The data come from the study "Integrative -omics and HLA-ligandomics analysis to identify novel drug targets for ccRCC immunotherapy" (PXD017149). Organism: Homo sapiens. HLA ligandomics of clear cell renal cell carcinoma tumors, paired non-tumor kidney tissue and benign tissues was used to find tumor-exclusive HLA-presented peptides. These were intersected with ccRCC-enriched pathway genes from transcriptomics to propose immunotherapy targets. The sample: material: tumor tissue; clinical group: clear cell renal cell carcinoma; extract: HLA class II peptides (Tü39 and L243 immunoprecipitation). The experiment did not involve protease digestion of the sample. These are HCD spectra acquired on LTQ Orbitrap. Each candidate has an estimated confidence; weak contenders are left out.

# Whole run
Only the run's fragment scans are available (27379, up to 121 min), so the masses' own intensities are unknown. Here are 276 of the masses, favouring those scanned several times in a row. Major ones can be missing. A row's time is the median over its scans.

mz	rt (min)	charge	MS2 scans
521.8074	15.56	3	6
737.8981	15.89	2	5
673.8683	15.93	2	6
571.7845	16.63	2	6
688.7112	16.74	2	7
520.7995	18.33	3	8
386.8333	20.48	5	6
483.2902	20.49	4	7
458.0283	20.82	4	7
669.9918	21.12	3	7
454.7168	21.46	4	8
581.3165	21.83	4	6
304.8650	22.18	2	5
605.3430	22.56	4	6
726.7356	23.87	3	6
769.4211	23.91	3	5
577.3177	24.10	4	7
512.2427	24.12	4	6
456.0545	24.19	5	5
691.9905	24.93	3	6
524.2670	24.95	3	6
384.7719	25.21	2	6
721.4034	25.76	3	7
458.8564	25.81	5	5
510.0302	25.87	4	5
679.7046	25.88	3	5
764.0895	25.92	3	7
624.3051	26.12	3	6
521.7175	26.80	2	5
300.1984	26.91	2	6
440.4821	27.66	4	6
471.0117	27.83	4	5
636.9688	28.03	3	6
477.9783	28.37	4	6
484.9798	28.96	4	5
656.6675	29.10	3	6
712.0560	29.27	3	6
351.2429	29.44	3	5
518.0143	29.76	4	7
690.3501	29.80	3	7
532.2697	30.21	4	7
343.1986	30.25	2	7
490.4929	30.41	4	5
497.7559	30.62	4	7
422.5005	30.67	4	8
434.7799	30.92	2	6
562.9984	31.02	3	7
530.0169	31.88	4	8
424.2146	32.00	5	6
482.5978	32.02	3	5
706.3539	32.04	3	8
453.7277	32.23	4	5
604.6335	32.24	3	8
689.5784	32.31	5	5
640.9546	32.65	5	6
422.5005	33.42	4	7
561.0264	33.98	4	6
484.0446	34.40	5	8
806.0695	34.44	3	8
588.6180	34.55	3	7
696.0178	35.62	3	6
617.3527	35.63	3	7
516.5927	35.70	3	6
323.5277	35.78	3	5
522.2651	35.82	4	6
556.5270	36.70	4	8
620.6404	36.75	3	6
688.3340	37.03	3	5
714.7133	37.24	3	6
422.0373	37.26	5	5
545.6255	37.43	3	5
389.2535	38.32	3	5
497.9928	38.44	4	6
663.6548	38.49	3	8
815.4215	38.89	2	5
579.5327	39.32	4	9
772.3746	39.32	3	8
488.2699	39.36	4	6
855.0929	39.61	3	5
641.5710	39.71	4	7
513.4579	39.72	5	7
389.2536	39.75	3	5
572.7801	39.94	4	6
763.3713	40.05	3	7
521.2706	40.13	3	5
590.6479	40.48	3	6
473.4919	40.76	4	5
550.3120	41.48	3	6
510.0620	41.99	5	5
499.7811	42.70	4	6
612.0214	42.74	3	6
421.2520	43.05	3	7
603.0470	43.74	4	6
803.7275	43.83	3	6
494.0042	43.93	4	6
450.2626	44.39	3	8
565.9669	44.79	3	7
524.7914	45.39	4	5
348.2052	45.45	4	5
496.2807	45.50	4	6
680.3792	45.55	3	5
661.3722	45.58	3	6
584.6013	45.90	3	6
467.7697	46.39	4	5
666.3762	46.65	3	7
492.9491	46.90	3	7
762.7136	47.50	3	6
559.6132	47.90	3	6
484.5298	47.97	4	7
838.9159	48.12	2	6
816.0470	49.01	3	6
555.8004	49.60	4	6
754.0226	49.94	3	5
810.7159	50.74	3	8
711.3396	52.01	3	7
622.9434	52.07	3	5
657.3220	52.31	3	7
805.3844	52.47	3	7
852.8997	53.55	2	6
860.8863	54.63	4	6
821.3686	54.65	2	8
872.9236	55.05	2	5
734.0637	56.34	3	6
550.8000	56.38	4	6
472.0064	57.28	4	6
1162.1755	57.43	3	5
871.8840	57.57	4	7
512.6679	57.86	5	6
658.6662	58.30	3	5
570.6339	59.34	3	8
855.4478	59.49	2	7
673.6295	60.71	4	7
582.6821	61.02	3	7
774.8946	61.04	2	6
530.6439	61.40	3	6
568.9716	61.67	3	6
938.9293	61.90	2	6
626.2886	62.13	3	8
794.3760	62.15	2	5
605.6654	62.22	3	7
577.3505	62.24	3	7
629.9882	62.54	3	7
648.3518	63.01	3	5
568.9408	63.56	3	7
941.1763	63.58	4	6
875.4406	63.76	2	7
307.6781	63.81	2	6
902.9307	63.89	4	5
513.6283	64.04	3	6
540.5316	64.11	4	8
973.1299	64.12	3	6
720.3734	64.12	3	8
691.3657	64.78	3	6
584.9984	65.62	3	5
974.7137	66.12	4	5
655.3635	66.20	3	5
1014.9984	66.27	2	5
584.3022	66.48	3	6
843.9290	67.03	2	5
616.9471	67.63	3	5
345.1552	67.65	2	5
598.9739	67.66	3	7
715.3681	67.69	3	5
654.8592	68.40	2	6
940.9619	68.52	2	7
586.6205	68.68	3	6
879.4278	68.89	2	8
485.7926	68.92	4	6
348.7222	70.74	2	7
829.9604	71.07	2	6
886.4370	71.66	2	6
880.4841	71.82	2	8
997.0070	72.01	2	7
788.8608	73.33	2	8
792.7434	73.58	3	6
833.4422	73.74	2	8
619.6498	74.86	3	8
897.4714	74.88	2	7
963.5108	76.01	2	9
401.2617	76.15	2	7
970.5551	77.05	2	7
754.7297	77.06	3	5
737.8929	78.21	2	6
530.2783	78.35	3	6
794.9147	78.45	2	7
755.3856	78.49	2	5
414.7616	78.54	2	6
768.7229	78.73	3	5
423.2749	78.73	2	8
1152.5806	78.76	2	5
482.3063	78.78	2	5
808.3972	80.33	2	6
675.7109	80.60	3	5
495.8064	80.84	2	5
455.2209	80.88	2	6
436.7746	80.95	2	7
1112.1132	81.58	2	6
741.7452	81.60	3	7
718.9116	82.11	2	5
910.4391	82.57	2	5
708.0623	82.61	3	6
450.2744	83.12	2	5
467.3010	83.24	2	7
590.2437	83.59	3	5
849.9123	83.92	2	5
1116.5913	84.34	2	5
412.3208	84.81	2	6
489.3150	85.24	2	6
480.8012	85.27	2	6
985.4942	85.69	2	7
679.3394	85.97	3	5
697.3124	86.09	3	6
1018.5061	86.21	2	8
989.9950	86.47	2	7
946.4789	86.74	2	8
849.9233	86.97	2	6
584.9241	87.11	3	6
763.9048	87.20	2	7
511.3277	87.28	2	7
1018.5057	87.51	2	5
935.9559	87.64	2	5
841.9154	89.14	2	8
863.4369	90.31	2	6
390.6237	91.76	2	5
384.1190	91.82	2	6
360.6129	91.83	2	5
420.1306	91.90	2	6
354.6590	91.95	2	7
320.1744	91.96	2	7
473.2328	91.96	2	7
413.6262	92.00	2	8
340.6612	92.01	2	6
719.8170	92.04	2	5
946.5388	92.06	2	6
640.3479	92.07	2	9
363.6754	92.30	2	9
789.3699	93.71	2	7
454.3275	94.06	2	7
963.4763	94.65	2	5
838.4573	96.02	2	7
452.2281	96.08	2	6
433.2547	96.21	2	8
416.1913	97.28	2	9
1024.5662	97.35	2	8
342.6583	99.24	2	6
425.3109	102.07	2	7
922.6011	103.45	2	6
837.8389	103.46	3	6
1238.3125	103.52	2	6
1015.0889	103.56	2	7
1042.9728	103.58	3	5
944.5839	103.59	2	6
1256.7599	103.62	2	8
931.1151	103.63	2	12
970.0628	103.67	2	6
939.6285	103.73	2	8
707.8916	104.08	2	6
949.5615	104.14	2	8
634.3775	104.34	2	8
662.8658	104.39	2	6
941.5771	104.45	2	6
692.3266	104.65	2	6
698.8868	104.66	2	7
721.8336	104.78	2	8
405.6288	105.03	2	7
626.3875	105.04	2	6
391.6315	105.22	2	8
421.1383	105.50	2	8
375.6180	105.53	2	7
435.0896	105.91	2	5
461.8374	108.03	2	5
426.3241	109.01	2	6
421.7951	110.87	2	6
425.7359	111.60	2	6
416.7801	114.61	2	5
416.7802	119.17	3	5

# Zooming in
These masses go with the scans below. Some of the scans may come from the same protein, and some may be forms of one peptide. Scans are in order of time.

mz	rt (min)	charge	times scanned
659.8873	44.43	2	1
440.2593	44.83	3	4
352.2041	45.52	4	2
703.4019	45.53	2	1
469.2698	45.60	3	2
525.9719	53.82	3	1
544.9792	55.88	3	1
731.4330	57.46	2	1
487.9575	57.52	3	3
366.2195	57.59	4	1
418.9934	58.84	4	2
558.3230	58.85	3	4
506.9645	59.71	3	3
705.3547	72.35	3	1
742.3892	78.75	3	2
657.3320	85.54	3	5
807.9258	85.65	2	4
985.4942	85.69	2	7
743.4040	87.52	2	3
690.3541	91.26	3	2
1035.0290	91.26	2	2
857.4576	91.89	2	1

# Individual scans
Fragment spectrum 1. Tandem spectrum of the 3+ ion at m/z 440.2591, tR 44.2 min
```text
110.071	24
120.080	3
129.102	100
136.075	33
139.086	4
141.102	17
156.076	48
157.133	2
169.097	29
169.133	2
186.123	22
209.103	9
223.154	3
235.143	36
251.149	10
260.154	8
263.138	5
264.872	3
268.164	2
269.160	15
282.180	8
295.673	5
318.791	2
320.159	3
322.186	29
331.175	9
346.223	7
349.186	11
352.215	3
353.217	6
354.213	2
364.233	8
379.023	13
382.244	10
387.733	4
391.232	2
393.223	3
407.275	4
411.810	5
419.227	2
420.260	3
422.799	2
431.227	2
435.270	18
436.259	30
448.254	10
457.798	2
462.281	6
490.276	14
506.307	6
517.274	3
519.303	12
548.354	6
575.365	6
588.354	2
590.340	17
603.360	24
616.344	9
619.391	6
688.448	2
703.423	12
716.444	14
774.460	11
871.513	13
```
Fragment annotation:
156.076,y1+
269.160,y2+
382.244,y3+
519.303,y4+
260.154,y4++
590.340,y5+
295.673,y5++
703.423,y6+
352.215,y6++
774.460,y7+
387.733,y7++
871.513,y8+
436.259,y8++
186.123,b2+
349.186,b3+
448.254,b4+
616.344,b6+
251.149,y2-H2O+
364.233,y3-H2O+
169.097,b2-NH3+
331.175,b3-H2O+
431.227,b4-NH3+
420.260,a4+
209.103,int AH
235.143,int YV-CO
263.138,int YV
268.164,int VPA
282.180,int PAI
322.186,int IAH
353.217,int PAIA
391.232,int KYV
393.223,int AIAH
435.270,int IAHL
490.276,int PAIAH
603.360,int PAIAHL
110.071,immonium H
136.075,immonium Y
Assignment: GKYVPAIAHLIH
Match probability: 0.99
From: Probable serine carboxypeptidase CPVL (CPVL, Q9H3G5)

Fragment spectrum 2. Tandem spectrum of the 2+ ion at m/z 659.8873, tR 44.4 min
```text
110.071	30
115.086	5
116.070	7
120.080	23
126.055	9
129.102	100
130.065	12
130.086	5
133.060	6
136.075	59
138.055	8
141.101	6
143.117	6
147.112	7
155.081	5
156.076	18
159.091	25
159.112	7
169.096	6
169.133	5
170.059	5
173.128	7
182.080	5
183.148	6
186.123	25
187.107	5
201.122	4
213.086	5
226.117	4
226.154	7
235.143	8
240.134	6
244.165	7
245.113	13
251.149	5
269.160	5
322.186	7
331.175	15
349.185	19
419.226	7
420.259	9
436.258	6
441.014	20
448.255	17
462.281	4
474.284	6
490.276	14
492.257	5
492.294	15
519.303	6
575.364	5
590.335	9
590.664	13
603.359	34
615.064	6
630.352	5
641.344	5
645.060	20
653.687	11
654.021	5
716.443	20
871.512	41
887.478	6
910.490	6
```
Same neutral mass as scan 1, at another charge and at about the same time. Shared peaks include scan 1's b3+, b4+, y1+, y2+, y4+, y5+, y8+ and y8++.
Fragment annotation:
156.076,y1+
269.160,y2+
519.303,y4+
590.335,y5+
871.512,y8+
436.258,y8++
186.123,b2+
349.185,b3+
448.255,b4+
251.149,y2-H2O+
169.096,b2-NH3+
331.175,b3-H2O+
420.259,a4+
322.186,int IAH
490.276,int PAIAH
603.359,int PAIAHL
110.071,immonium H
136.075,immonium Y
Assignment: GKYVPAIAHLIH
Match probability: 0.99
From: Probable serine carboxypeptidase CPVL (CPVL, Q9H3G5)

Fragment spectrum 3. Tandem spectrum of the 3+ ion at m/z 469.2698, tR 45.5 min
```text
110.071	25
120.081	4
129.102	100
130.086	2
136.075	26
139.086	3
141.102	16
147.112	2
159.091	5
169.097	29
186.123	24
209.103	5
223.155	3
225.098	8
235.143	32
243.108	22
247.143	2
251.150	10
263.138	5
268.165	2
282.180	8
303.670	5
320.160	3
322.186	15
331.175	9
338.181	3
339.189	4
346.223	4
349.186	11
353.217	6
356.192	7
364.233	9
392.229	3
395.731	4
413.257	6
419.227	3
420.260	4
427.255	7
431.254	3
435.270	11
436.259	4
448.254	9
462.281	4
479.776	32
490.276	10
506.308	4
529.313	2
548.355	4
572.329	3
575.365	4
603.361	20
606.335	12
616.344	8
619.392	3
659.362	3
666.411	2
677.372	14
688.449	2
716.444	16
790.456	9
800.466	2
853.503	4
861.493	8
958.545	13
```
Compared with scan 2, this peptide measures about 87.03 Da heavier. Recurring here: scan 2's b2+, b3+ and b4+. Shifted by that mass: scan 2's y1+ to 243.108 (y2+ here), y2+ to 356.192 (y3+ here), y4+ to 606.335 (y5+ here), y5+ to 677.372 (y6+ here), y8+ to 958.545 (y9+ here).
Fragment annotation:
243.108,y2+
356.192,y3+
235.143,y4++
606.335,y5+
303.670,y5++
677.372,y6+
339.189,y6++
790.456,y7+
395.731,y7++
861.493,y8+
431.254,y8++
958.545,y9+
479.776,y9++
529.313,y10++
186.123,b2+
349.186,b3+
448.254,b4+
616.344,b6+
800.466,b8+
225.098,y2-H2O+
338.181,y3-H2O+
659.362,y6-H2O+
169.097,b2-NH3+
331.175,b3-H2O+
420.260,a4+
209.103,int AH
223.155,int HL-CO
251.150,int HL
263.138,int YV
268.165,int VPA
282.180,int PAI
322.186,int IAH
353.217,int PAIA
364.233,int HLI
435.270,int IAHL
490.276,int PAIAH
603.361,int PAIAHL
110.071,immonium H
136.075,immonium Y
Assignment: GKYVPAIAHLIHS
Match probability: 0.99
From: Probable serine carboxypeptidase CPVL (CPVL, Q9H3G5)

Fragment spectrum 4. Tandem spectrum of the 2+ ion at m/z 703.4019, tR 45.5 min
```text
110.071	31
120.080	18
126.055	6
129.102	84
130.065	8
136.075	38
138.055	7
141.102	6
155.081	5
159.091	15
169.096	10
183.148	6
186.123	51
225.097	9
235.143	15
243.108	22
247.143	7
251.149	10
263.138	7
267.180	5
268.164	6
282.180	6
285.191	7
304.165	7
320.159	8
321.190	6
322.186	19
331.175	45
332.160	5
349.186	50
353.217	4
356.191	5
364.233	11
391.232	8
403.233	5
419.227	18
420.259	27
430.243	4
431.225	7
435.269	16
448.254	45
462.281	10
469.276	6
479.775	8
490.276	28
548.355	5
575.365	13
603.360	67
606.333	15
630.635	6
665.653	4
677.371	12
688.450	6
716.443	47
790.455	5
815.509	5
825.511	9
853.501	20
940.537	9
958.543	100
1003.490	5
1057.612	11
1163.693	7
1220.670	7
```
Same neutral mass as scan 3, in a different charge state and at about the same time. Shared peaks include that scan's b4+, y2+, y3+, y5+, y6+, y7+, y9+ and y9++.
Fragment annotation:
243.108,y2+
356.191,y3+
469.276,y4+
606.333,y5+
677.371,y6+
790.455,y7+
958.543,y9+
479.775,y9++
1057.612,y10+
1220.670,y11+
186.123,b2+
349.186,b3+
448.254,b4+
1163.693,b11+
225.097,y2-H2O+
940.537,y9-H2O+
169.096,b2-NH3+
331.175,b3-H2O+
332.160,b3-NH3+
430.243,b4-H2O+
431.225,b4-NH3+
321.190,a3+
420.259,a4+
235.143,int YV-CO
251.149,int HL
263.138,int YV
268.164,int VPA
282.180,int PAI
322.186,int IAH
353.217,int PAIA
364.233,int HLI
391.232,int KYV
435.269,int IAHL
490.276,int PAIAH
603.360,int PAIAHL
110.071,immonium H
136.075,immonium Y
Assignment: GKYVPAIAHLIHS
Match probability: 0.99
From: Probable serine carboxypeptidase CPVL (CPVL, Q9H3G5)

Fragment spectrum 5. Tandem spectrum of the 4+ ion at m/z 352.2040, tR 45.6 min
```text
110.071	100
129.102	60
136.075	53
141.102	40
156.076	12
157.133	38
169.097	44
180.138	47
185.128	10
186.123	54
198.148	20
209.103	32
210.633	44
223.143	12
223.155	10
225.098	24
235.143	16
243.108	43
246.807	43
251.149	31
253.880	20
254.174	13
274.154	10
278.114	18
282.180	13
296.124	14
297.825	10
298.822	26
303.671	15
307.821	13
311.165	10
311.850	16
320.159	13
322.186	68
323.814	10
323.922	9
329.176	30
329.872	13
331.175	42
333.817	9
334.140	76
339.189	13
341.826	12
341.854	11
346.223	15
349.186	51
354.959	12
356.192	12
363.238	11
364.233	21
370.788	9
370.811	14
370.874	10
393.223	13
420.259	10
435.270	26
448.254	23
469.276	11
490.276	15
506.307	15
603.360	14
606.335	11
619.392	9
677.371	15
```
Same neutral mass as scan 3, in a different charge state and at about the same time. The peaks in common include that scan's b4+, y2+, y3+, y4++, y5+, y5++, y6+ and y6++.
Fragment annotation:
243.108,y2+
356.192,y3+
469.276,y4+
235.143,y4++
606.335,y5+
303.671,y5++
677.371,y6+
339.189,y6++
186.123,b2+
349.186,b3+
448.254,b4+
225.098,y2-H2O+
169.097,b2-NH3+
331.175,b3-H2O+
420.259,a4+
282.180,int PAI
322.186,int IAH
364.233,int HLI
393.223,int AIAH
435.270,int IAHL
490.276,int PAIAH
603.360,int PAIAHL
110.071,immonium H
136.075,immonium Y
Assignment: GKYVPAIAHLIHS
Match probability: 0.99
From: Probable serine carboxypeptidase CPVL (CPVL, Q9H3G5)

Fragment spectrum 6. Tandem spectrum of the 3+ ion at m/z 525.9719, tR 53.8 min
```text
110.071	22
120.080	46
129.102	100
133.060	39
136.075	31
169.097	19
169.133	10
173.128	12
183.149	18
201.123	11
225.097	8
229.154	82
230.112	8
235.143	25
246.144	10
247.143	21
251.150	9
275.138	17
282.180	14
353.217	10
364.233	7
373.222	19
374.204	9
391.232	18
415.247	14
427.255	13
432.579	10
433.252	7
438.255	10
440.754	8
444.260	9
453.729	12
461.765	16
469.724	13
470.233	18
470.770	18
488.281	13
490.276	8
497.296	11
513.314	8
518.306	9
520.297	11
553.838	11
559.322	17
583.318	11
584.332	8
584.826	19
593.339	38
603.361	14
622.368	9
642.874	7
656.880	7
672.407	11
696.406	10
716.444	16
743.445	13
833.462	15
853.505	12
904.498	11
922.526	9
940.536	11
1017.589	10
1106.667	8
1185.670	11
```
Fragment annotation:
133.060,y1+
246.144,y2+
470.233,y4+
583.318,y5+
696.406,y6+
833.462,y7+
904.498,y8+
1017.589,y9+
1185.670,y11+
593.339,y11++
642.874,y12++
391.232,b3+
488.281,b4+
559.322,b5+
672.407,b6+
743.445,b7+
440.754,b8++
497.296,b9++
1106.667,b10+
553.838,b10++
622.368,b11++
584.332,y11-H2O++
584.826,y11-NH3++
275.138,b2-NH3+
373.222,b3-H2O+
374.204,b3-NH3+
656.880,b12-H2O++
520.297,parent-NH3+++
169.097,int PA
173.128,int SL-CO
201.123,int SL
225.097,int HS
251.150,int HL
282.180,int PAI
353.217,int PAIA
364.233,int HLI
490.276,int PAIAH
603.361,int PAIAHL
110.071,immonium H
136.075,immonium Y
Assignment: KYVPAIAHLIHSLN
Match probability: 0.99
From: Probable serine carboxypeptidase CPVL (CPVL, Q9H3G5)

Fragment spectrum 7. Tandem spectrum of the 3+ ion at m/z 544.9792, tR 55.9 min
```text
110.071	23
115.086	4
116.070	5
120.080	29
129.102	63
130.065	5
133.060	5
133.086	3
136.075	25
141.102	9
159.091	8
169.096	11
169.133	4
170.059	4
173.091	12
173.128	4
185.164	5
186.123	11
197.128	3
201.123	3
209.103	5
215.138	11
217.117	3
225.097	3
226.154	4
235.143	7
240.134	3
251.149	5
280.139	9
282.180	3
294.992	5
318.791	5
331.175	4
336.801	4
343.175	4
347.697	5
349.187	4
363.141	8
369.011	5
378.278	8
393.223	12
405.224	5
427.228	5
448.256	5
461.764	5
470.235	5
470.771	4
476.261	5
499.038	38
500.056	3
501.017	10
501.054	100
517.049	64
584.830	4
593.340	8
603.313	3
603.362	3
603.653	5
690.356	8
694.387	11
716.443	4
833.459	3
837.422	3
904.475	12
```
Compared with scan 6, the neutral mass is about 57.02 Da heavier. Shared peaks include that scan's y1+, y4+, y7+ and y11++. Moved by the same mass: that scan's b3+ to 448.256 (b4+ here).
Fragment annotation:
133.060,y1+
470.235,y4+
833.459,y7+
593.340,y11++
186.123,b2+
349.187,b3+
448.256,b4+
694.387,b13++
584.830,y11-NH3++
169.096,b2-NH3+
331.175,b3-H2O+
110.071,immonium H
136.075,immonium Y
Assignment: GKYVPAIAHLIHSLN
Match probability: 0.99
From: Probable serine carboxypeptidase CPVL (CPVL, Q9H3G5)

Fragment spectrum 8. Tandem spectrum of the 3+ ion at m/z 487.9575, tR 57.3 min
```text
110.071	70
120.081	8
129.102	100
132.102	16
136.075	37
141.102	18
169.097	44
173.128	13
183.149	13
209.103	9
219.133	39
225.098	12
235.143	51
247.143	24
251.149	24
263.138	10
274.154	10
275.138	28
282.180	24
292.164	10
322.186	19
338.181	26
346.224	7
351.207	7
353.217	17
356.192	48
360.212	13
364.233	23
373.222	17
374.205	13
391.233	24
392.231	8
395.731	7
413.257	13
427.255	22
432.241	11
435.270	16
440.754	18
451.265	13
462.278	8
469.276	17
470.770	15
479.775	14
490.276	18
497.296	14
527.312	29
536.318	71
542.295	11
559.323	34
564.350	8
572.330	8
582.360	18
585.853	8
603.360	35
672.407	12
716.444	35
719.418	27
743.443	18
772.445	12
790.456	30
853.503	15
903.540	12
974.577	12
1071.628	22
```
Compared with scan 6, this peptide measures about 114.04 Da lighter. The peaks in common include that scan's b3+, b5+, b6+, b7+, b8++ and b9++. Moved by the same mass: scan 6's y2+ to 132.102 (y1+ here), y4+ to 356.192 (y3+ here), y5+ to 469.276 (y4+ here), y6+ to 582.360 (y5+ here), y7+ to 719.418 (y6+ here).
Fragment annotation:
132.102,y1+
219.133,y2+
356.192,y3+
469.276,y4+
235.143,y4++
582.360,y5+
719.418,y6+
360.212,y6++
790.456,y7+
395.731,y7++
903.540,y8+
974.577,y9+
1071.628,y10+
536.318,y10++
585.853,y11++
292.164,b2+
391.233,b3+
559.323,b5+
672.407,b6+
743.443,b7+
440.754,b8++
497.296,b9++
338.181,y3-H2O+
451.265,y4-H2O+
564.350,y5-H2O+
351.207,y6-H2O++
772.445,y7-H2O+
527.312,y10-H2O++
274.154,b2-H2O+
275.138,b2-NH3+
373.222,b3-H2O+
374.205,b3-NH3+
542.295,b5-NH3+
432.241,b8-NH3++
141.102,int PA-CO
169.097,int PA
209.103,int AH
225.098,int HS
251.149,int HL
263.138,int YV
282.180,int PAI
322.186,int IAH
353.217,int PAIA
364.233,int HLI
435.270,int IAHL
490.276,int PAIAH
603.360,int PAIAHL
110.071,immonium H
136.075,immonium Y
Assignment: KYVPAIAHLIHSL
Match probability: 0.99
From: Probable serine carboxypeptidase CPVL (CPVL, Q9H3G5)

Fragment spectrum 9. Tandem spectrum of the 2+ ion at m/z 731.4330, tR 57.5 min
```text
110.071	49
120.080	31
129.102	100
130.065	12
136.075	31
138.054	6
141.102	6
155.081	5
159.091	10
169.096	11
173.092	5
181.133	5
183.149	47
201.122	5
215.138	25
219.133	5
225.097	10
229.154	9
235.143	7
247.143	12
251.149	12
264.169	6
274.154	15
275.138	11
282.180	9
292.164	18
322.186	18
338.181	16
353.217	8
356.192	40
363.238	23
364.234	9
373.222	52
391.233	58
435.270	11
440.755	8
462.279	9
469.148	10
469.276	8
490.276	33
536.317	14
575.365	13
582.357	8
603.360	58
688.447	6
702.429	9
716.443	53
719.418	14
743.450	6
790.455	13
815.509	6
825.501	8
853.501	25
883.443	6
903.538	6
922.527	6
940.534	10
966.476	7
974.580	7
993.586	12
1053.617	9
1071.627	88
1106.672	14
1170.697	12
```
The same neutral mass as scan 8, in a different charge state and at about the same time. Shared peaks include scan 8's y4+, y5+, y6+, y7+, y8+, y9+, y10+ and y10++.
Fragment annotation:
219.133,y2+
356.192,y3+
469.276,y4+
582.357,y5+
719.418,y6+
790.455,y7+
903.538,y8+
974.580,y9+
1071.627,y10+
536.317,y10++
1170.697,y11+
292.164,b2+
391.233,b3+
743.450,b7+
440.755,b8++
993.586,b9+
1106.672,b10+
201.122,y2-H2O+
338.181,y3-H2O+
1053.617,y10-H2O+
274.154,b2-H2O+
275.138,b2-NH3+
373.222,b3-H2O+
264.169,a2+
363.238,a3+
141.102,int PA-CO
169.096,int PA
225.097,int HS
251.149,int HL
282.180,int PAI
322.186,int IAH
353.217,int PAIA
364.234,int HLI
435.270,int IAHL
490.276,int PAIAH
603.360,int PAIAHL
110.071,immonium H
136.075,immonium Y
Assignment: KYVPAIAHLIHSL
Match probability: 0.99
From: Probable serine carboxypeptidase CPVL (CPVL, Q9H3G5)

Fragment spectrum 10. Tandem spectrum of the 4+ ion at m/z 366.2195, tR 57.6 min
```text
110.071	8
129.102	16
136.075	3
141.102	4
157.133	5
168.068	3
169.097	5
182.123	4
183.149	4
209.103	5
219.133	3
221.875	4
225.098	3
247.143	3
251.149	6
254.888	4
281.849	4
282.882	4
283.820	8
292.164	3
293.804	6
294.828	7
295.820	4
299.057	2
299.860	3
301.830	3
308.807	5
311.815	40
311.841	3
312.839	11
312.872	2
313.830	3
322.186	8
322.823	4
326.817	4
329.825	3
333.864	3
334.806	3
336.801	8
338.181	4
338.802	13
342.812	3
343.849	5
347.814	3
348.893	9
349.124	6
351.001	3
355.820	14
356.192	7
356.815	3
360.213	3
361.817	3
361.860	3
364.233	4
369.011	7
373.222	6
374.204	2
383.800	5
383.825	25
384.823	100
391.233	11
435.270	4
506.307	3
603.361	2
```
The same neutral mass as scan 8, in a different charge state and at about the same time. The peaks in common include that scan's b2+, b3+, y2+, y3+ and y6++.
Fragment annotation:
219.133,y2+
356.192,y3+
360.213,y6++
292.164,b2+
391.233,b3+
338.181,y3-H2O+
373.222,b3-H2O+
374.204,b3-NH3+
110.071,immonium H
136.075,immonium Y
Assignment: KYVPAIAHLIHSL
Match probability: 0.90
From: Probable serine carboxypeptidase CPVL (CPVL, Q9H3G5)

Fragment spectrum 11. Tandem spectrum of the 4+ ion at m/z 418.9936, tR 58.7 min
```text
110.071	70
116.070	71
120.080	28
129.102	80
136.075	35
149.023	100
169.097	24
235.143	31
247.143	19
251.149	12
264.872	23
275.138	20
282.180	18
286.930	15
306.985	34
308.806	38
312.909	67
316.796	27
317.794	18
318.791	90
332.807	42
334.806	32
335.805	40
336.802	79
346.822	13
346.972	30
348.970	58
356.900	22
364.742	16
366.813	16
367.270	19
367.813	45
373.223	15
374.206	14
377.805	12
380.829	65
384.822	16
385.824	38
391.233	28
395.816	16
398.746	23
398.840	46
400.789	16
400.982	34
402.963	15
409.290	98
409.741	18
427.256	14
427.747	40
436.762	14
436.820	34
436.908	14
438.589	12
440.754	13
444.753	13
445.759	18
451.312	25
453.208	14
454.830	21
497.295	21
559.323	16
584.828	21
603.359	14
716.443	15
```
Relative to scan 6, this peptide measures about 97.05 Da heavier. Recurring here: that scan's b3+, b5+, b8++ and b9++.
Fragment annotation:
116.070,y1+
391.233,b3+
559.323,b5+
440.754,b8++
497.295,b9++
584.828,y11-NH3++
275.138,b2-NH3+
373.223,b3-H2O+
374.206,b3-NH3+
110.071,immonium H
136.075,immonium Y
Assignment: KYVPAIAHLIHSLNP
Match probability: 0.90
From: Probable serine carboxypeptidase CPVL (CPVL, Q9H3G5)

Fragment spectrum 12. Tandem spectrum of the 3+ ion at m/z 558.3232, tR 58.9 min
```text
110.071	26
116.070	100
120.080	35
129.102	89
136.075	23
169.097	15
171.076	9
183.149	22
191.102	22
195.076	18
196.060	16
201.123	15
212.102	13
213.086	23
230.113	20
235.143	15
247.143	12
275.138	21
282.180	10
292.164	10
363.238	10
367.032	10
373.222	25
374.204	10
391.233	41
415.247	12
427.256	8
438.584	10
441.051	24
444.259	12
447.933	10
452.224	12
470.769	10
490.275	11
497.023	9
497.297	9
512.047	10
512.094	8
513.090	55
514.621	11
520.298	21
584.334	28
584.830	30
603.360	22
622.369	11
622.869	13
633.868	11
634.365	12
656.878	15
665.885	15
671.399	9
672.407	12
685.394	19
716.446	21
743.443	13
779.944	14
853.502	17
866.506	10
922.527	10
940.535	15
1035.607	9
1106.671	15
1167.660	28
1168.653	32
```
The same neutral mass as scan 11, in a different charge state and at about the same time. The peaks in common include that scan's b3+, b9++ and y1+.
Fragment annotation:
116.070,y1+
230.113,y2+
292.164,b2+
391.233,b3+
672.407,b6+
743.443,b7+
497.297,b9++
1106.671,b10+
622.369,b11++
665.885,b12++
212.102,y2-H2O+
213.086,y2-NH3+
1167.660,y11-H2O+
1168.653,y11-NH3+
584.334,y11-H2O++
584.830,y11-NH3++
275.138,b2-NH3+
373.222,b3-H2O+
374.204,b3-NH3+
656.878,b12-H2O++
363.238,a3+
169.097,int PA
201.123,int SL
282.180,int PAI
452.224,int HSLN
490.275,int PAIAH
603.360,int PAIAHL
110.071,immonium H
136.075,immonium Y
622.869,b11++ isotope
Assignment: KYVPAIAHLIHSLNP
Match probability: 0.99
From: Probable serine carboxypeptidase CPVL (CPVL, Q9H3G5)

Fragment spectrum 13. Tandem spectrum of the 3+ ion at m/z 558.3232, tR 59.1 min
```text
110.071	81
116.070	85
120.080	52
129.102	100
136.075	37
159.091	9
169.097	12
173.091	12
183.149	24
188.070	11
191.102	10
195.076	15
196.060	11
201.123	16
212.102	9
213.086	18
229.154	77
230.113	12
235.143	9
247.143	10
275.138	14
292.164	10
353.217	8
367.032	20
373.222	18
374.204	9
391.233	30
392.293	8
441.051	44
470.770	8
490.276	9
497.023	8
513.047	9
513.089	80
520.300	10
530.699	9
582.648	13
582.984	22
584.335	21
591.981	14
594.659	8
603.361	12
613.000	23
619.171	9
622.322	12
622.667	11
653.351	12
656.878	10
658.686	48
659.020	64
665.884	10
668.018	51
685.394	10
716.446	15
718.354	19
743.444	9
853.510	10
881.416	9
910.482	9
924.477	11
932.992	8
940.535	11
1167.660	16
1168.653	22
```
Same precursor as scan 12 and at about the same time. The peaks in common include scan 12's b2+, b3+, b7+, b12++, y1+ and y2+.
Fragment annotation:
116.070,y1+
230.113,y2+
292.164,b2+
391.233,b3+
743.444,b7+
665.884,b12++
212.102,y2-H2O+
213.086,y2-NH3+
1167.660,y11-H2O+
1168.653,y11-NH3+
584.335,y11-H2O++
275.138,b2-NH3+
373.222,b3-H2O+
374.204,b3-NH3+
656.878,b12-H2O++
353.217,int PAIA
490.276,int PAIAH
603.361,int PAIAHL
110.071,immonium H
136.075,immonium Y
Assignment: KYVPAIAHLIHSLNP
Match probability: 0.90
From: Probable serine carboxypeptidase CPVL (CPVL, Q9H3G5)

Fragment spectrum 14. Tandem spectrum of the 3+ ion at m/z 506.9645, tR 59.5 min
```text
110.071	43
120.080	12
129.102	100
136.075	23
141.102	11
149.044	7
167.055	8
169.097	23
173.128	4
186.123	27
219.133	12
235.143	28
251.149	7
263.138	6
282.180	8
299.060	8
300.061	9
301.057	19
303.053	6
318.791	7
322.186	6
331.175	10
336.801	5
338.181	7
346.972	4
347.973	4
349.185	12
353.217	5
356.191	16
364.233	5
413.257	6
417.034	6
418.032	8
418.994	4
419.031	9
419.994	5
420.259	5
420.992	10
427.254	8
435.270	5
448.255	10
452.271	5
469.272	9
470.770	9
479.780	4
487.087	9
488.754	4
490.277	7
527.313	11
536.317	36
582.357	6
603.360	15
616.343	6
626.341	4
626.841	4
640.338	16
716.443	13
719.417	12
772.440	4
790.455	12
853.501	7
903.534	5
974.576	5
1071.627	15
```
Relative to scan 9, the neutral mass is about 57.02 Da heavier. Shared peaks include that scan's y4+, y5+, y6+, y7+, y8+, y9+, y10+ and y10++. Moved by the same mass: that scan's b2+ to 349.185 (b3+ here), b3+ to 448.255 (b4+ here).
Fragment annotation:
219.133,y2+
356.191,y3+
469.272,y4+
235.143,y4++
582.357,y5+
719.417,y6+
790.455,y7+
903.534,y8+
452.271,y8++
974.576,y9+
1071.627,y10+
536.317,y10++
186.123,b2+
349.185,b3+
448.255,b4+
616.343,b6+
338.181,y3-H2O+
772.440,y7-H2O+
527.313,y10-H2O++
169.097,b2-NH3+
331.175,b3-H2O+
420.259,a4+
251.149,int HL
263.138,int YV
282.180,int PAI
322.186,int IAH
353.217,int PAIA
364.233,int HLI
435.270,int IAHL
490.277,int PAIAH
603.360,int PAIAHL
110.071,immonium H
136.075,immonium Y
Assignment: GKYVPAIAHLIHSL
Match probability: 0.99
From: Probable serine carboxypeptidase CPVL (CPVL, Q9H3G5)

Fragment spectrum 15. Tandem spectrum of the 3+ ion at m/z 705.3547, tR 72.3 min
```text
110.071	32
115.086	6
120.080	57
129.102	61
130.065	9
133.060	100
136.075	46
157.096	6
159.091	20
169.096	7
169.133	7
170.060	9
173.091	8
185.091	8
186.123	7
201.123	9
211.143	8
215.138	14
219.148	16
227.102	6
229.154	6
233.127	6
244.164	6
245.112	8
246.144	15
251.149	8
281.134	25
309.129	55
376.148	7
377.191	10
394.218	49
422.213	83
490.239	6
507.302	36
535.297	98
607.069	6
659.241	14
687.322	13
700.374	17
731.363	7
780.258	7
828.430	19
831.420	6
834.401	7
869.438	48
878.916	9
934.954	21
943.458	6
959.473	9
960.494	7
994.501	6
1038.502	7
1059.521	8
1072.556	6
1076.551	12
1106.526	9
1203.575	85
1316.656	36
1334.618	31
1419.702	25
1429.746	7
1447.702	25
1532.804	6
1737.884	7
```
Fragment annotation:
133.060,y1+
246.144,y2+
1076.551,y9+
309.129,b4+
422.213,b5+
535.297,b6+
1038.502,b10+
869.438,b16++
934.954,b17++
1059.521,y9-NH3+
281.134,a4+
394.218,a5+
507.302,a6+
211.143,int LP
251.149,int HI
376.148,int PYD
490.239,int RAFD
700.374,int PLRAFD
110.071,immonium H
120.080,immonium F
136.075,immonium Y
Assignment: GGGHILPYDQPLRAFDMIN
Match probability: 0.90
From: Probable serine carboxypeptidase CPVL (CPVL, Q9H3G5)

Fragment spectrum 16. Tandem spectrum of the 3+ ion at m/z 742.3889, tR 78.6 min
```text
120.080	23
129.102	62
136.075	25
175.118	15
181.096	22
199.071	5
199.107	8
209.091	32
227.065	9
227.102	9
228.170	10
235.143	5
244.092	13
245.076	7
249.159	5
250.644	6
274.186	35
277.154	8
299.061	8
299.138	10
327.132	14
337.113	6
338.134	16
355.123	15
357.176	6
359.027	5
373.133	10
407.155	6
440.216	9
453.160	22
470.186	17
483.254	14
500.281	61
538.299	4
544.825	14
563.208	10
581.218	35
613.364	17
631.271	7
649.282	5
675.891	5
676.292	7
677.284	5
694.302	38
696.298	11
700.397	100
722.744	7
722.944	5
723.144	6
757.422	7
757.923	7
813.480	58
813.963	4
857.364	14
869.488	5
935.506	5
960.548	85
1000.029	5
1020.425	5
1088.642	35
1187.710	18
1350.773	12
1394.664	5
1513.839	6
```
Fragment annotation:
175.118,y1+
274.186,y2+
500.281,y4+
250.644,y4++
613.364,y5+
700.397,y6+
813.480,y7+
960.548,y8+
1088.642,y9+
544.825,y9++
1187.710,y10+
1350.773,y11+
675.891,y11++
1513.839,y12+
757.422,y12++
813.963,y13++
935.506,y15++
1000.029,y16++
227.102,b2+
483.254,y4-NH3+
209.091,b2-H2O+
338.134,b3-H2O+
453.160,b4-H2O+
581.218,b5-H2O+
694.302,b6-H2O+
857.364,b7-H2O+
1020.425,b8-H2O+
1394.664,b11-H2O+
199.107,a2+
227.065,int ED-H2O
228.170,int VK
244.092,int DQ
245.076,int ED
249.159,int LY-CO
277.154,int LY
299.138,int YY-CO
327.132,int YY
355.123,int EDQ-H2O
357.176,int DQL
373.133,int EDQ
440.216,int LYY
470.186,int PEDQ
538.299,int YVKF
120.080,immonium F
136.075,immonium Y
757.923,y12++ isotope
Assignment: EPEDQLYYVKFLSLPEVR
Match probability: 0.99
From: Probable serine carboxypeptidase CPVL (CPVL, Q9H3G5)

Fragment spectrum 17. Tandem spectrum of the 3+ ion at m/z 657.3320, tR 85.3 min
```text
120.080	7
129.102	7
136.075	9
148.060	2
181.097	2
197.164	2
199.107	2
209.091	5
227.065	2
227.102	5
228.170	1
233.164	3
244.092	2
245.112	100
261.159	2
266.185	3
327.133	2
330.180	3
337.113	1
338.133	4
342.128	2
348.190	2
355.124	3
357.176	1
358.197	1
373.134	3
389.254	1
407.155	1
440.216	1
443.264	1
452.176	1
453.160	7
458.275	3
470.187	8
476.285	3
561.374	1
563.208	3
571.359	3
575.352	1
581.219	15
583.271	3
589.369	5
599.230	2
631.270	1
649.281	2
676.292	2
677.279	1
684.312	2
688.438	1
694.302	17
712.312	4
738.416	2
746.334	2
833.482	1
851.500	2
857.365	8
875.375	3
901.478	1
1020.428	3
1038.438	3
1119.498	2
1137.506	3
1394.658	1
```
Relative to scan 16, the neutral mass is about 255.17 Da lighter. Recurring here: scan 16's b2+. Moved by the same mass: that scan's y4+ to 245.112 (y2+ here), y5+ to 358.197 (y3+ here), y9+ to 833.482 (y7+ here).
Fragment annotation:
148.060,y1+
245.112,y2+
358.197,y3+
833.482,y7+
227.102,b2+
599.230,b5+
712.312,b6+
875.375,b7+
1038.438,b8+
1137.506,b9+
209.091,b2-H2O+
338.133,b3-H2O+
453.160,b4-H2O+
581.219,b5-H2O+
694.302,b6-H2O+
857.365,b7-H2O+
1020.428,b8-H2O+
1119.498,b9-H2O+
1394.658,b11-H2O+
199.107,a2+
228.170,int VK
233.164,int FL-CO
244.092,int DQ
261.159,int FL
327.133,int YY
330.180,int FLS-H2O
342.128,int PED
348.190,int FLS
355.124,int EDQ-H2O
357.176,int DQL
373.134,int EDQ
389.254,int KFL
440.216,int LYY
470.187,int PEDQ
476.285,int KFLS
583.271,int PEDQL
746.334,int PEDQLY
120.080,immonium F
136.075,immonium Y
Assignment: EPEDQLYYVKFLSLPE
Match probability: 0.99
From: Probable serine carboxypeptidase CPVL (CPVL, Q9H3G5)

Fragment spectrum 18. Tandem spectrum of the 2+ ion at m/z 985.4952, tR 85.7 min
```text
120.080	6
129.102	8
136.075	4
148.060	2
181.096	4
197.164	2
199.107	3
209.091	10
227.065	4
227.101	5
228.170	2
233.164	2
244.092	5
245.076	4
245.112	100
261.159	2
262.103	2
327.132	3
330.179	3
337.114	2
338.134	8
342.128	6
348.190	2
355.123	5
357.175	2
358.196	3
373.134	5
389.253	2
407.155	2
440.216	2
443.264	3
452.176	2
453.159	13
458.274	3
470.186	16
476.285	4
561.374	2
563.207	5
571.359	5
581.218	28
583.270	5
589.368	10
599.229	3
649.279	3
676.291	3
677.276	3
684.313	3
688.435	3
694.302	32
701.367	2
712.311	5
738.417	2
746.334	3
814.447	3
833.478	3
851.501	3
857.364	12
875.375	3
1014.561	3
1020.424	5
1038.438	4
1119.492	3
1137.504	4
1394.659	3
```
The same neutral mass as scan 17, at another charge and at about the same time. Recurring here: that scan's b6+, b7+, b8+, b9+, y1+, y2+, y3+ and y7+.
Fragment annotation:
148.060,y1+
245.112,y2+
358.196,y3+
833.478,y7+
227.101,b2+
599.229,b5+
712.311,b6+
875.375,b7+
1038.438,b8+
1137.504,b9+
209.091,b2-H2O+
338.134,b3-H2O+
453.159,b4-H2O+
581.218,b5-H2O+
694.302,b6-H2O+
857.364,b7-H2O+
1020.424,b8-H2O+
1119.492,b9-H2O+
1394.659,b11-H2O+
199.107,a2+
684.313,a6+
227.065,int ED-H2O
228.170,int VK
233.164,int FL-CO
244.092,int DQ
245.076,int ED
261.159,int FL
327.132,int YY
330.179,int FLS-H2O
342.128,int PED
348.190,int FLS
355.123,int EDQ-H2O
357.175,int DQL
373.134,int EDQ
389.253,int KFL
440.216,int LYY
470.186,int PEDQ
476.285,int KFLS
583.270,int PEDQL
746.334,int PEDQLY
120.080,immonium F
136.075,immonium Y
Assignment: EPEDQLYYVKFLSLPE
Match probability: 0.99
From: Probable serine carboxypeptidase CPVL (CPVL, Q9H3G5)

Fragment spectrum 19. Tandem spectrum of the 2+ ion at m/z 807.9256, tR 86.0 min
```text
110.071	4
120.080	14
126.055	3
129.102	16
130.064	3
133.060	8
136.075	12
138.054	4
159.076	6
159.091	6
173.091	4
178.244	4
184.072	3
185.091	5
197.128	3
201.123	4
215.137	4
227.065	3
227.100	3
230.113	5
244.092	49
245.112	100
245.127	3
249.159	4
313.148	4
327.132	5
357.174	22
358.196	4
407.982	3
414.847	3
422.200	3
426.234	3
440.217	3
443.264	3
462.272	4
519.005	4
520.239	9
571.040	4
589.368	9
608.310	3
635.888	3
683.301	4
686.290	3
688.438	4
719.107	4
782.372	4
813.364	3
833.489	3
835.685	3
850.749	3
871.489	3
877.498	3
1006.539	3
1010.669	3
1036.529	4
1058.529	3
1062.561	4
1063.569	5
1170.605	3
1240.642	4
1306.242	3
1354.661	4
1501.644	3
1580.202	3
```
Relative to scan 17, the neutral mass is about 355.14 Da lighter. The peaks in common include that scan's y2+ and y3+. Shifted by that mass: that scan's b5+ to 244.092 (b2+ here), b6+ to 357.174 (b3+ here), b7+ to 520.239 (b4+ here), b8+ to 683.301 (b5+ here), b9+ to 782.372 (b6+ here).
Fragment annotation:
245.112,y2+
358.196,y3+
244.092,b2+
357.174,b3+
520.239,b4+
683.301,b5+
782.372,b6+
1170.605,b9+
227.100,y2-H2O+
227.065,b2-NH3+
201.123,int LS
327.132,int YY
440.217,int LYY
120.080,immonium F
136.075,immonium Y
Assignment: DQLYYVKFLSLPE
Match probability: 0.99
From: Probable serine carboxypeptidase CPVL (CPVL, Q9H3G5)

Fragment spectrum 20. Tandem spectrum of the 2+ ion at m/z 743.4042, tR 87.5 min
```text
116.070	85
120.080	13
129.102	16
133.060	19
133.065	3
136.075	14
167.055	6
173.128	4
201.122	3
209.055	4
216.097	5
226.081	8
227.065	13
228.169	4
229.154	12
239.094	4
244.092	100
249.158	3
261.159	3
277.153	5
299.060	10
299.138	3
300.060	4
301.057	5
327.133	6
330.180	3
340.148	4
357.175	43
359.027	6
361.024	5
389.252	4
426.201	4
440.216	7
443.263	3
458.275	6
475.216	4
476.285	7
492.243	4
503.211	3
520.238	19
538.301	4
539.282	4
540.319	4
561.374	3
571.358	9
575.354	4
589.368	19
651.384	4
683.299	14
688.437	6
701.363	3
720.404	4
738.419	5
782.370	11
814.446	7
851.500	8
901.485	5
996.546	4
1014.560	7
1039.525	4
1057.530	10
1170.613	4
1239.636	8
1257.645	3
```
Relative to scan 19, this peptide measures about 129.04 Da lighter. Shared peaks include that scan's b2+, b3+, b4+, b5+, b6+ and b9+. Moved by the same mass: scan 19's y2+ to 116.070 (y1+ here), y3+ to 229.154 (y2+ here).
Fragment annotation:
116.070,y1+
229.154,y2+
244.092,b2+
357.175,b3+
520.238,b4+
683.299,b5+
782.370,b6+
1057.530,b8+
1170.613,b9+
1257.645,b10+
226.081,b2-H2O+
227.065,b2-NH3+
340.148,b3-NH3+
503.211,b4-NH3+
1039.525,b8-H2O+
1239.636,b10-H2O+
216.097,a2+
492.243,a4+
173.128,int LS-CO
201.122,int LS
228.169,int VK
249.158,int LY-CO
261.159,int FL
277.153,int LY
299.138,int YY-CO
327.133,int YY
389.252,int KFL
426.201,int YYV
440.216,int LYY
476.285,int KFLS
538.301,int YVKF
539.282,int LYYV
120.080,immonium F
136.075,immonium Y
Assignment: DQLYYVKFLSLP
Match probability: 0.99
From: Probable serine carboxypeptidase CPVL (CPVL, Q9H3G5)

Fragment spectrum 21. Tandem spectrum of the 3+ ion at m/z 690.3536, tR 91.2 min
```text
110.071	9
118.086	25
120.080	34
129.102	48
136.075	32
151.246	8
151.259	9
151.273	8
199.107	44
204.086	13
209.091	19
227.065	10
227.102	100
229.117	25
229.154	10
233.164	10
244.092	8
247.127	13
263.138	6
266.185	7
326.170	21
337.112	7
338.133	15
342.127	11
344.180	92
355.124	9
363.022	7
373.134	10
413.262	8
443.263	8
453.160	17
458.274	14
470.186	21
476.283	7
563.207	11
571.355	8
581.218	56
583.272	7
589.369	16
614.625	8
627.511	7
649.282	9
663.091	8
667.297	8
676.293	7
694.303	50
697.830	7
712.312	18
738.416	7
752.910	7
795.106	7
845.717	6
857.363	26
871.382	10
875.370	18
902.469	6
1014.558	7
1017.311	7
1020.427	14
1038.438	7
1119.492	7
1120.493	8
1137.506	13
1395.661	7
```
Compared with scan 18, the neutral mass is about 99.06 Da heavier. The peaks in common include scan 18's b2+, b6+, b7+, b8+ and b9+. Moved by the same mass: scan 18's y1+ to 247.127 (y2+ here), y2+ to 344.180 (y3+ here).
Fragment annotation:
118.086,y1+
247.127,y2+
344.180,y3+
227.102,b2+
712.312,b6+
875.370,b7+
1038.438,b8+
1137.506,b9+
229.117,y2-H2O+
326.170,y3-H2O+
209.091,b2-H2O+
338.133,b3-H2O+
453.160,b4-H2O+
581.218,b5-H2O+
694.303,b6-H2O+
857.363,b7-H2O+
1020.427,b8-H2O+
1119.492,b9-H2O+
697.830,b11-H2O++
199.107,a2+
244.092,int DQ
263.138,int YV
342.127,int PED
355.124,int EDQ-H2O
373.134,int EDQ
470.186,int PEDQ
476.283,int KFLS
583.272,int PEDQL
120.080,immonium F
136.075,immonium Y
1120.493,b9-H2O+ isotope
Assignment: EPEDQLYYVKFLSLPEV
Match probability: 0.99
From: Probable serine carboxypeptidase CPVL (CPVL, Q9H3G5)

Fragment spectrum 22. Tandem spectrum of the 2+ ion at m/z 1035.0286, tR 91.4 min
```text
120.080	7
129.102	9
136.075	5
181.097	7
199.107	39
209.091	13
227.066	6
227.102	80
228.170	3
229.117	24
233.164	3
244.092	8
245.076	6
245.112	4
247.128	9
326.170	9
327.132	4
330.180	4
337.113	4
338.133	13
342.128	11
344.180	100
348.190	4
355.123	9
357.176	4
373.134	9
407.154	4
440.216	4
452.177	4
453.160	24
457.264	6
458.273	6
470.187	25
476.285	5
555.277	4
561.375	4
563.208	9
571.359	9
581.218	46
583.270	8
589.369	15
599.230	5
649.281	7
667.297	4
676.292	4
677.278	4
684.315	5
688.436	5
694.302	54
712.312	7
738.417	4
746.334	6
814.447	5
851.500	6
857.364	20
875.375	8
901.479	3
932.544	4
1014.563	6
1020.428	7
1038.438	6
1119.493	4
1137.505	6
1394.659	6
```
The same neutral mass as scan 21, at another charge and at about the same time. Recurring here: scan 21's b2+, b6+, b7+, b8+, b9+, y2+ and y3+.
Fragment annotation:
247.128,y2+
344.180,y3+
457.264,y4+
932.544,y8+
227.102,b2+
599.230,b5+
712.312,b6+
875.375,b7+
1038.438,b8+
1137.505,b9+
229.117,y2-H2O+
326.170,y3-H2O+
209.091,b2-H2O+
338.133,b3-H2O+
453.160,b4-H2O+
581.218,b5-H2O+
694.302,b6-H2O+
857.364,b7-H2O+
1020.428,b8-H2O+
1119.493,b9-H2O+
1394.659,b11-H2O+
199.107,a2+
684.315,a6+
227.066,int ED-H2O
228.170,int VK
244.092,int DQ
245.076,int ED
327.132,int YY
330.180,int FLS-H2O
342.128,int PED
348.190,int FLS
355.123,int EDQ-H2O
357.176,int DQL
373.134,int EDQ
440.216,int LYY
470.187,int PEDQ
476.285,int KFLS
583.270,int PEDQL
746.334,int PEDQLY
120.080,immonium F
136.075,immonium Y
Assignment: EPEDQLYYVKFLSLPEV
Match probability: 0.99
From: Probable serine carboxypeptidase CPVL (CPVL, Q9H3G5)

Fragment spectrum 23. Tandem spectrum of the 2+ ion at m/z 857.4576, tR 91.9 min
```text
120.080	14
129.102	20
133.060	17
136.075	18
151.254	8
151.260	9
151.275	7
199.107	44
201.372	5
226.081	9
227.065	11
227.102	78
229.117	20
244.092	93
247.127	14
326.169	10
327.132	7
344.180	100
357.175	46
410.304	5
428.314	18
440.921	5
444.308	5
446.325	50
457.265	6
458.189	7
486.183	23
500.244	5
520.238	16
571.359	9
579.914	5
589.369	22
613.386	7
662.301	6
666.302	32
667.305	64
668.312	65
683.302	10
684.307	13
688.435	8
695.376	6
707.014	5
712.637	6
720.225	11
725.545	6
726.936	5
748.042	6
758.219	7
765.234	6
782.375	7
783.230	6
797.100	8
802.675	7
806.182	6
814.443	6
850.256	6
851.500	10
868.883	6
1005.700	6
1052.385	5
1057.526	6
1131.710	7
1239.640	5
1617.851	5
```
Compared with scan 19, this peptide measures about 99.06 Da heavier. Recurring here: that scan's b2+, b3+, b4+, b5+ and b6+. Moved by the same mass: scan 19's y2+ to 344.180 (y3+ here), y3+ to 457.265 (y4+ here).
Fragment annotation:
247.127,y2+
344.180,y3+
457.265,y4+
244.092,b2+
357.175,b3+
520.238,b4+
683.302,b5+
782.375,b6+
1057.526,b8+
229.117,y2-H2O+
326.169,y3-H2O+
226.081,b2-H2O+
227.065,b2-NH3+
1239.640,b10-H2O+
120.080,immonium F
136.075,immonium Y
Assignment: DQLYYVKFLSLPEV
Match probability: 0.99
From: Probable serine carboxypeptidase CPVL (CPVL, Q9H3G5)

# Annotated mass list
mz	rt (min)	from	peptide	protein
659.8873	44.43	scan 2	GKYVPAIAHLIH	CPVL
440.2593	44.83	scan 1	GKYVPAIAHLIH	CPVL
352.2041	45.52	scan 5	GKYVPAIAHLIHS	CPVL
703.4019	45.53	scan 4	GKYVPAIAHLIHS	CPVL
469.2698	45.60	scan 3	GKYVPAIAHLIHS	CPVL
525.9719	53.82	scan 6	KYVPAIAHLIHSLN	CPVL
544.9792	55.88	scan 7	GKYVPAIAHLIHSLN	CPVL
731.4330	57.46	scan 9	KYVPAIAHLIHSL	CPVL
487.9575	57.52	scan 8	KYVPAIAHLIHSL	CPVL
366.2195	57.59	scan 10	KYVPAIAHLIHSL	CPVL
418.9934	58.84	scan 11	KYVPAIAHLIHSLNP	CPVL
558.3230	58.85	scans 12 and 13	KYVPAIAHLIHSLNP	CPVL
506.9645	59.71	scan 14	GKYVPAIAHLIHSL	CPVL
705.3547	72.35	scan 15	GGGHILPYDQPLRAFDMIN	CPVL
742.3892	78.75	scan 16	EPEDQLYYVKFLSLPEVR	CPVL
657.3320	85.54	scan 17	EPEDQLYYVKFLSLPE	CPVL
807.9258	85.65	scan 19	DQLYYVKFLSLPE	CPVL
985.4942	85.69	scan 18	EPEDQLYYVKFLSLPE	CPVL
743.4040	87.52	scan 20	DQLYYVKFLSLP	CPVL
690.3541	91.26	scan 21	EPEDQLYYVKFLSLPEV	CPVL
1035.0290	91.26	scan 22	EPEDQLYYVKFLSLPEV	CPVL
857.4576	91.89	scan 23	DQLYYVKFLSLPEV	CPVL

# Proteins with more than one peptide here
- Scans 1, 2, 3, 4, 5, 6, 7, 8, 9, 10, 11, 12, 13, 14, 15, 16, 17, 18, 19, 20, 21, 22 and 23: 14 peptides of Probable serine carboxypeptidase CPVL (CPVL, Q9H3G5). These scans cover residues 207-222, 322-339 and 445-463 of its 476 residues.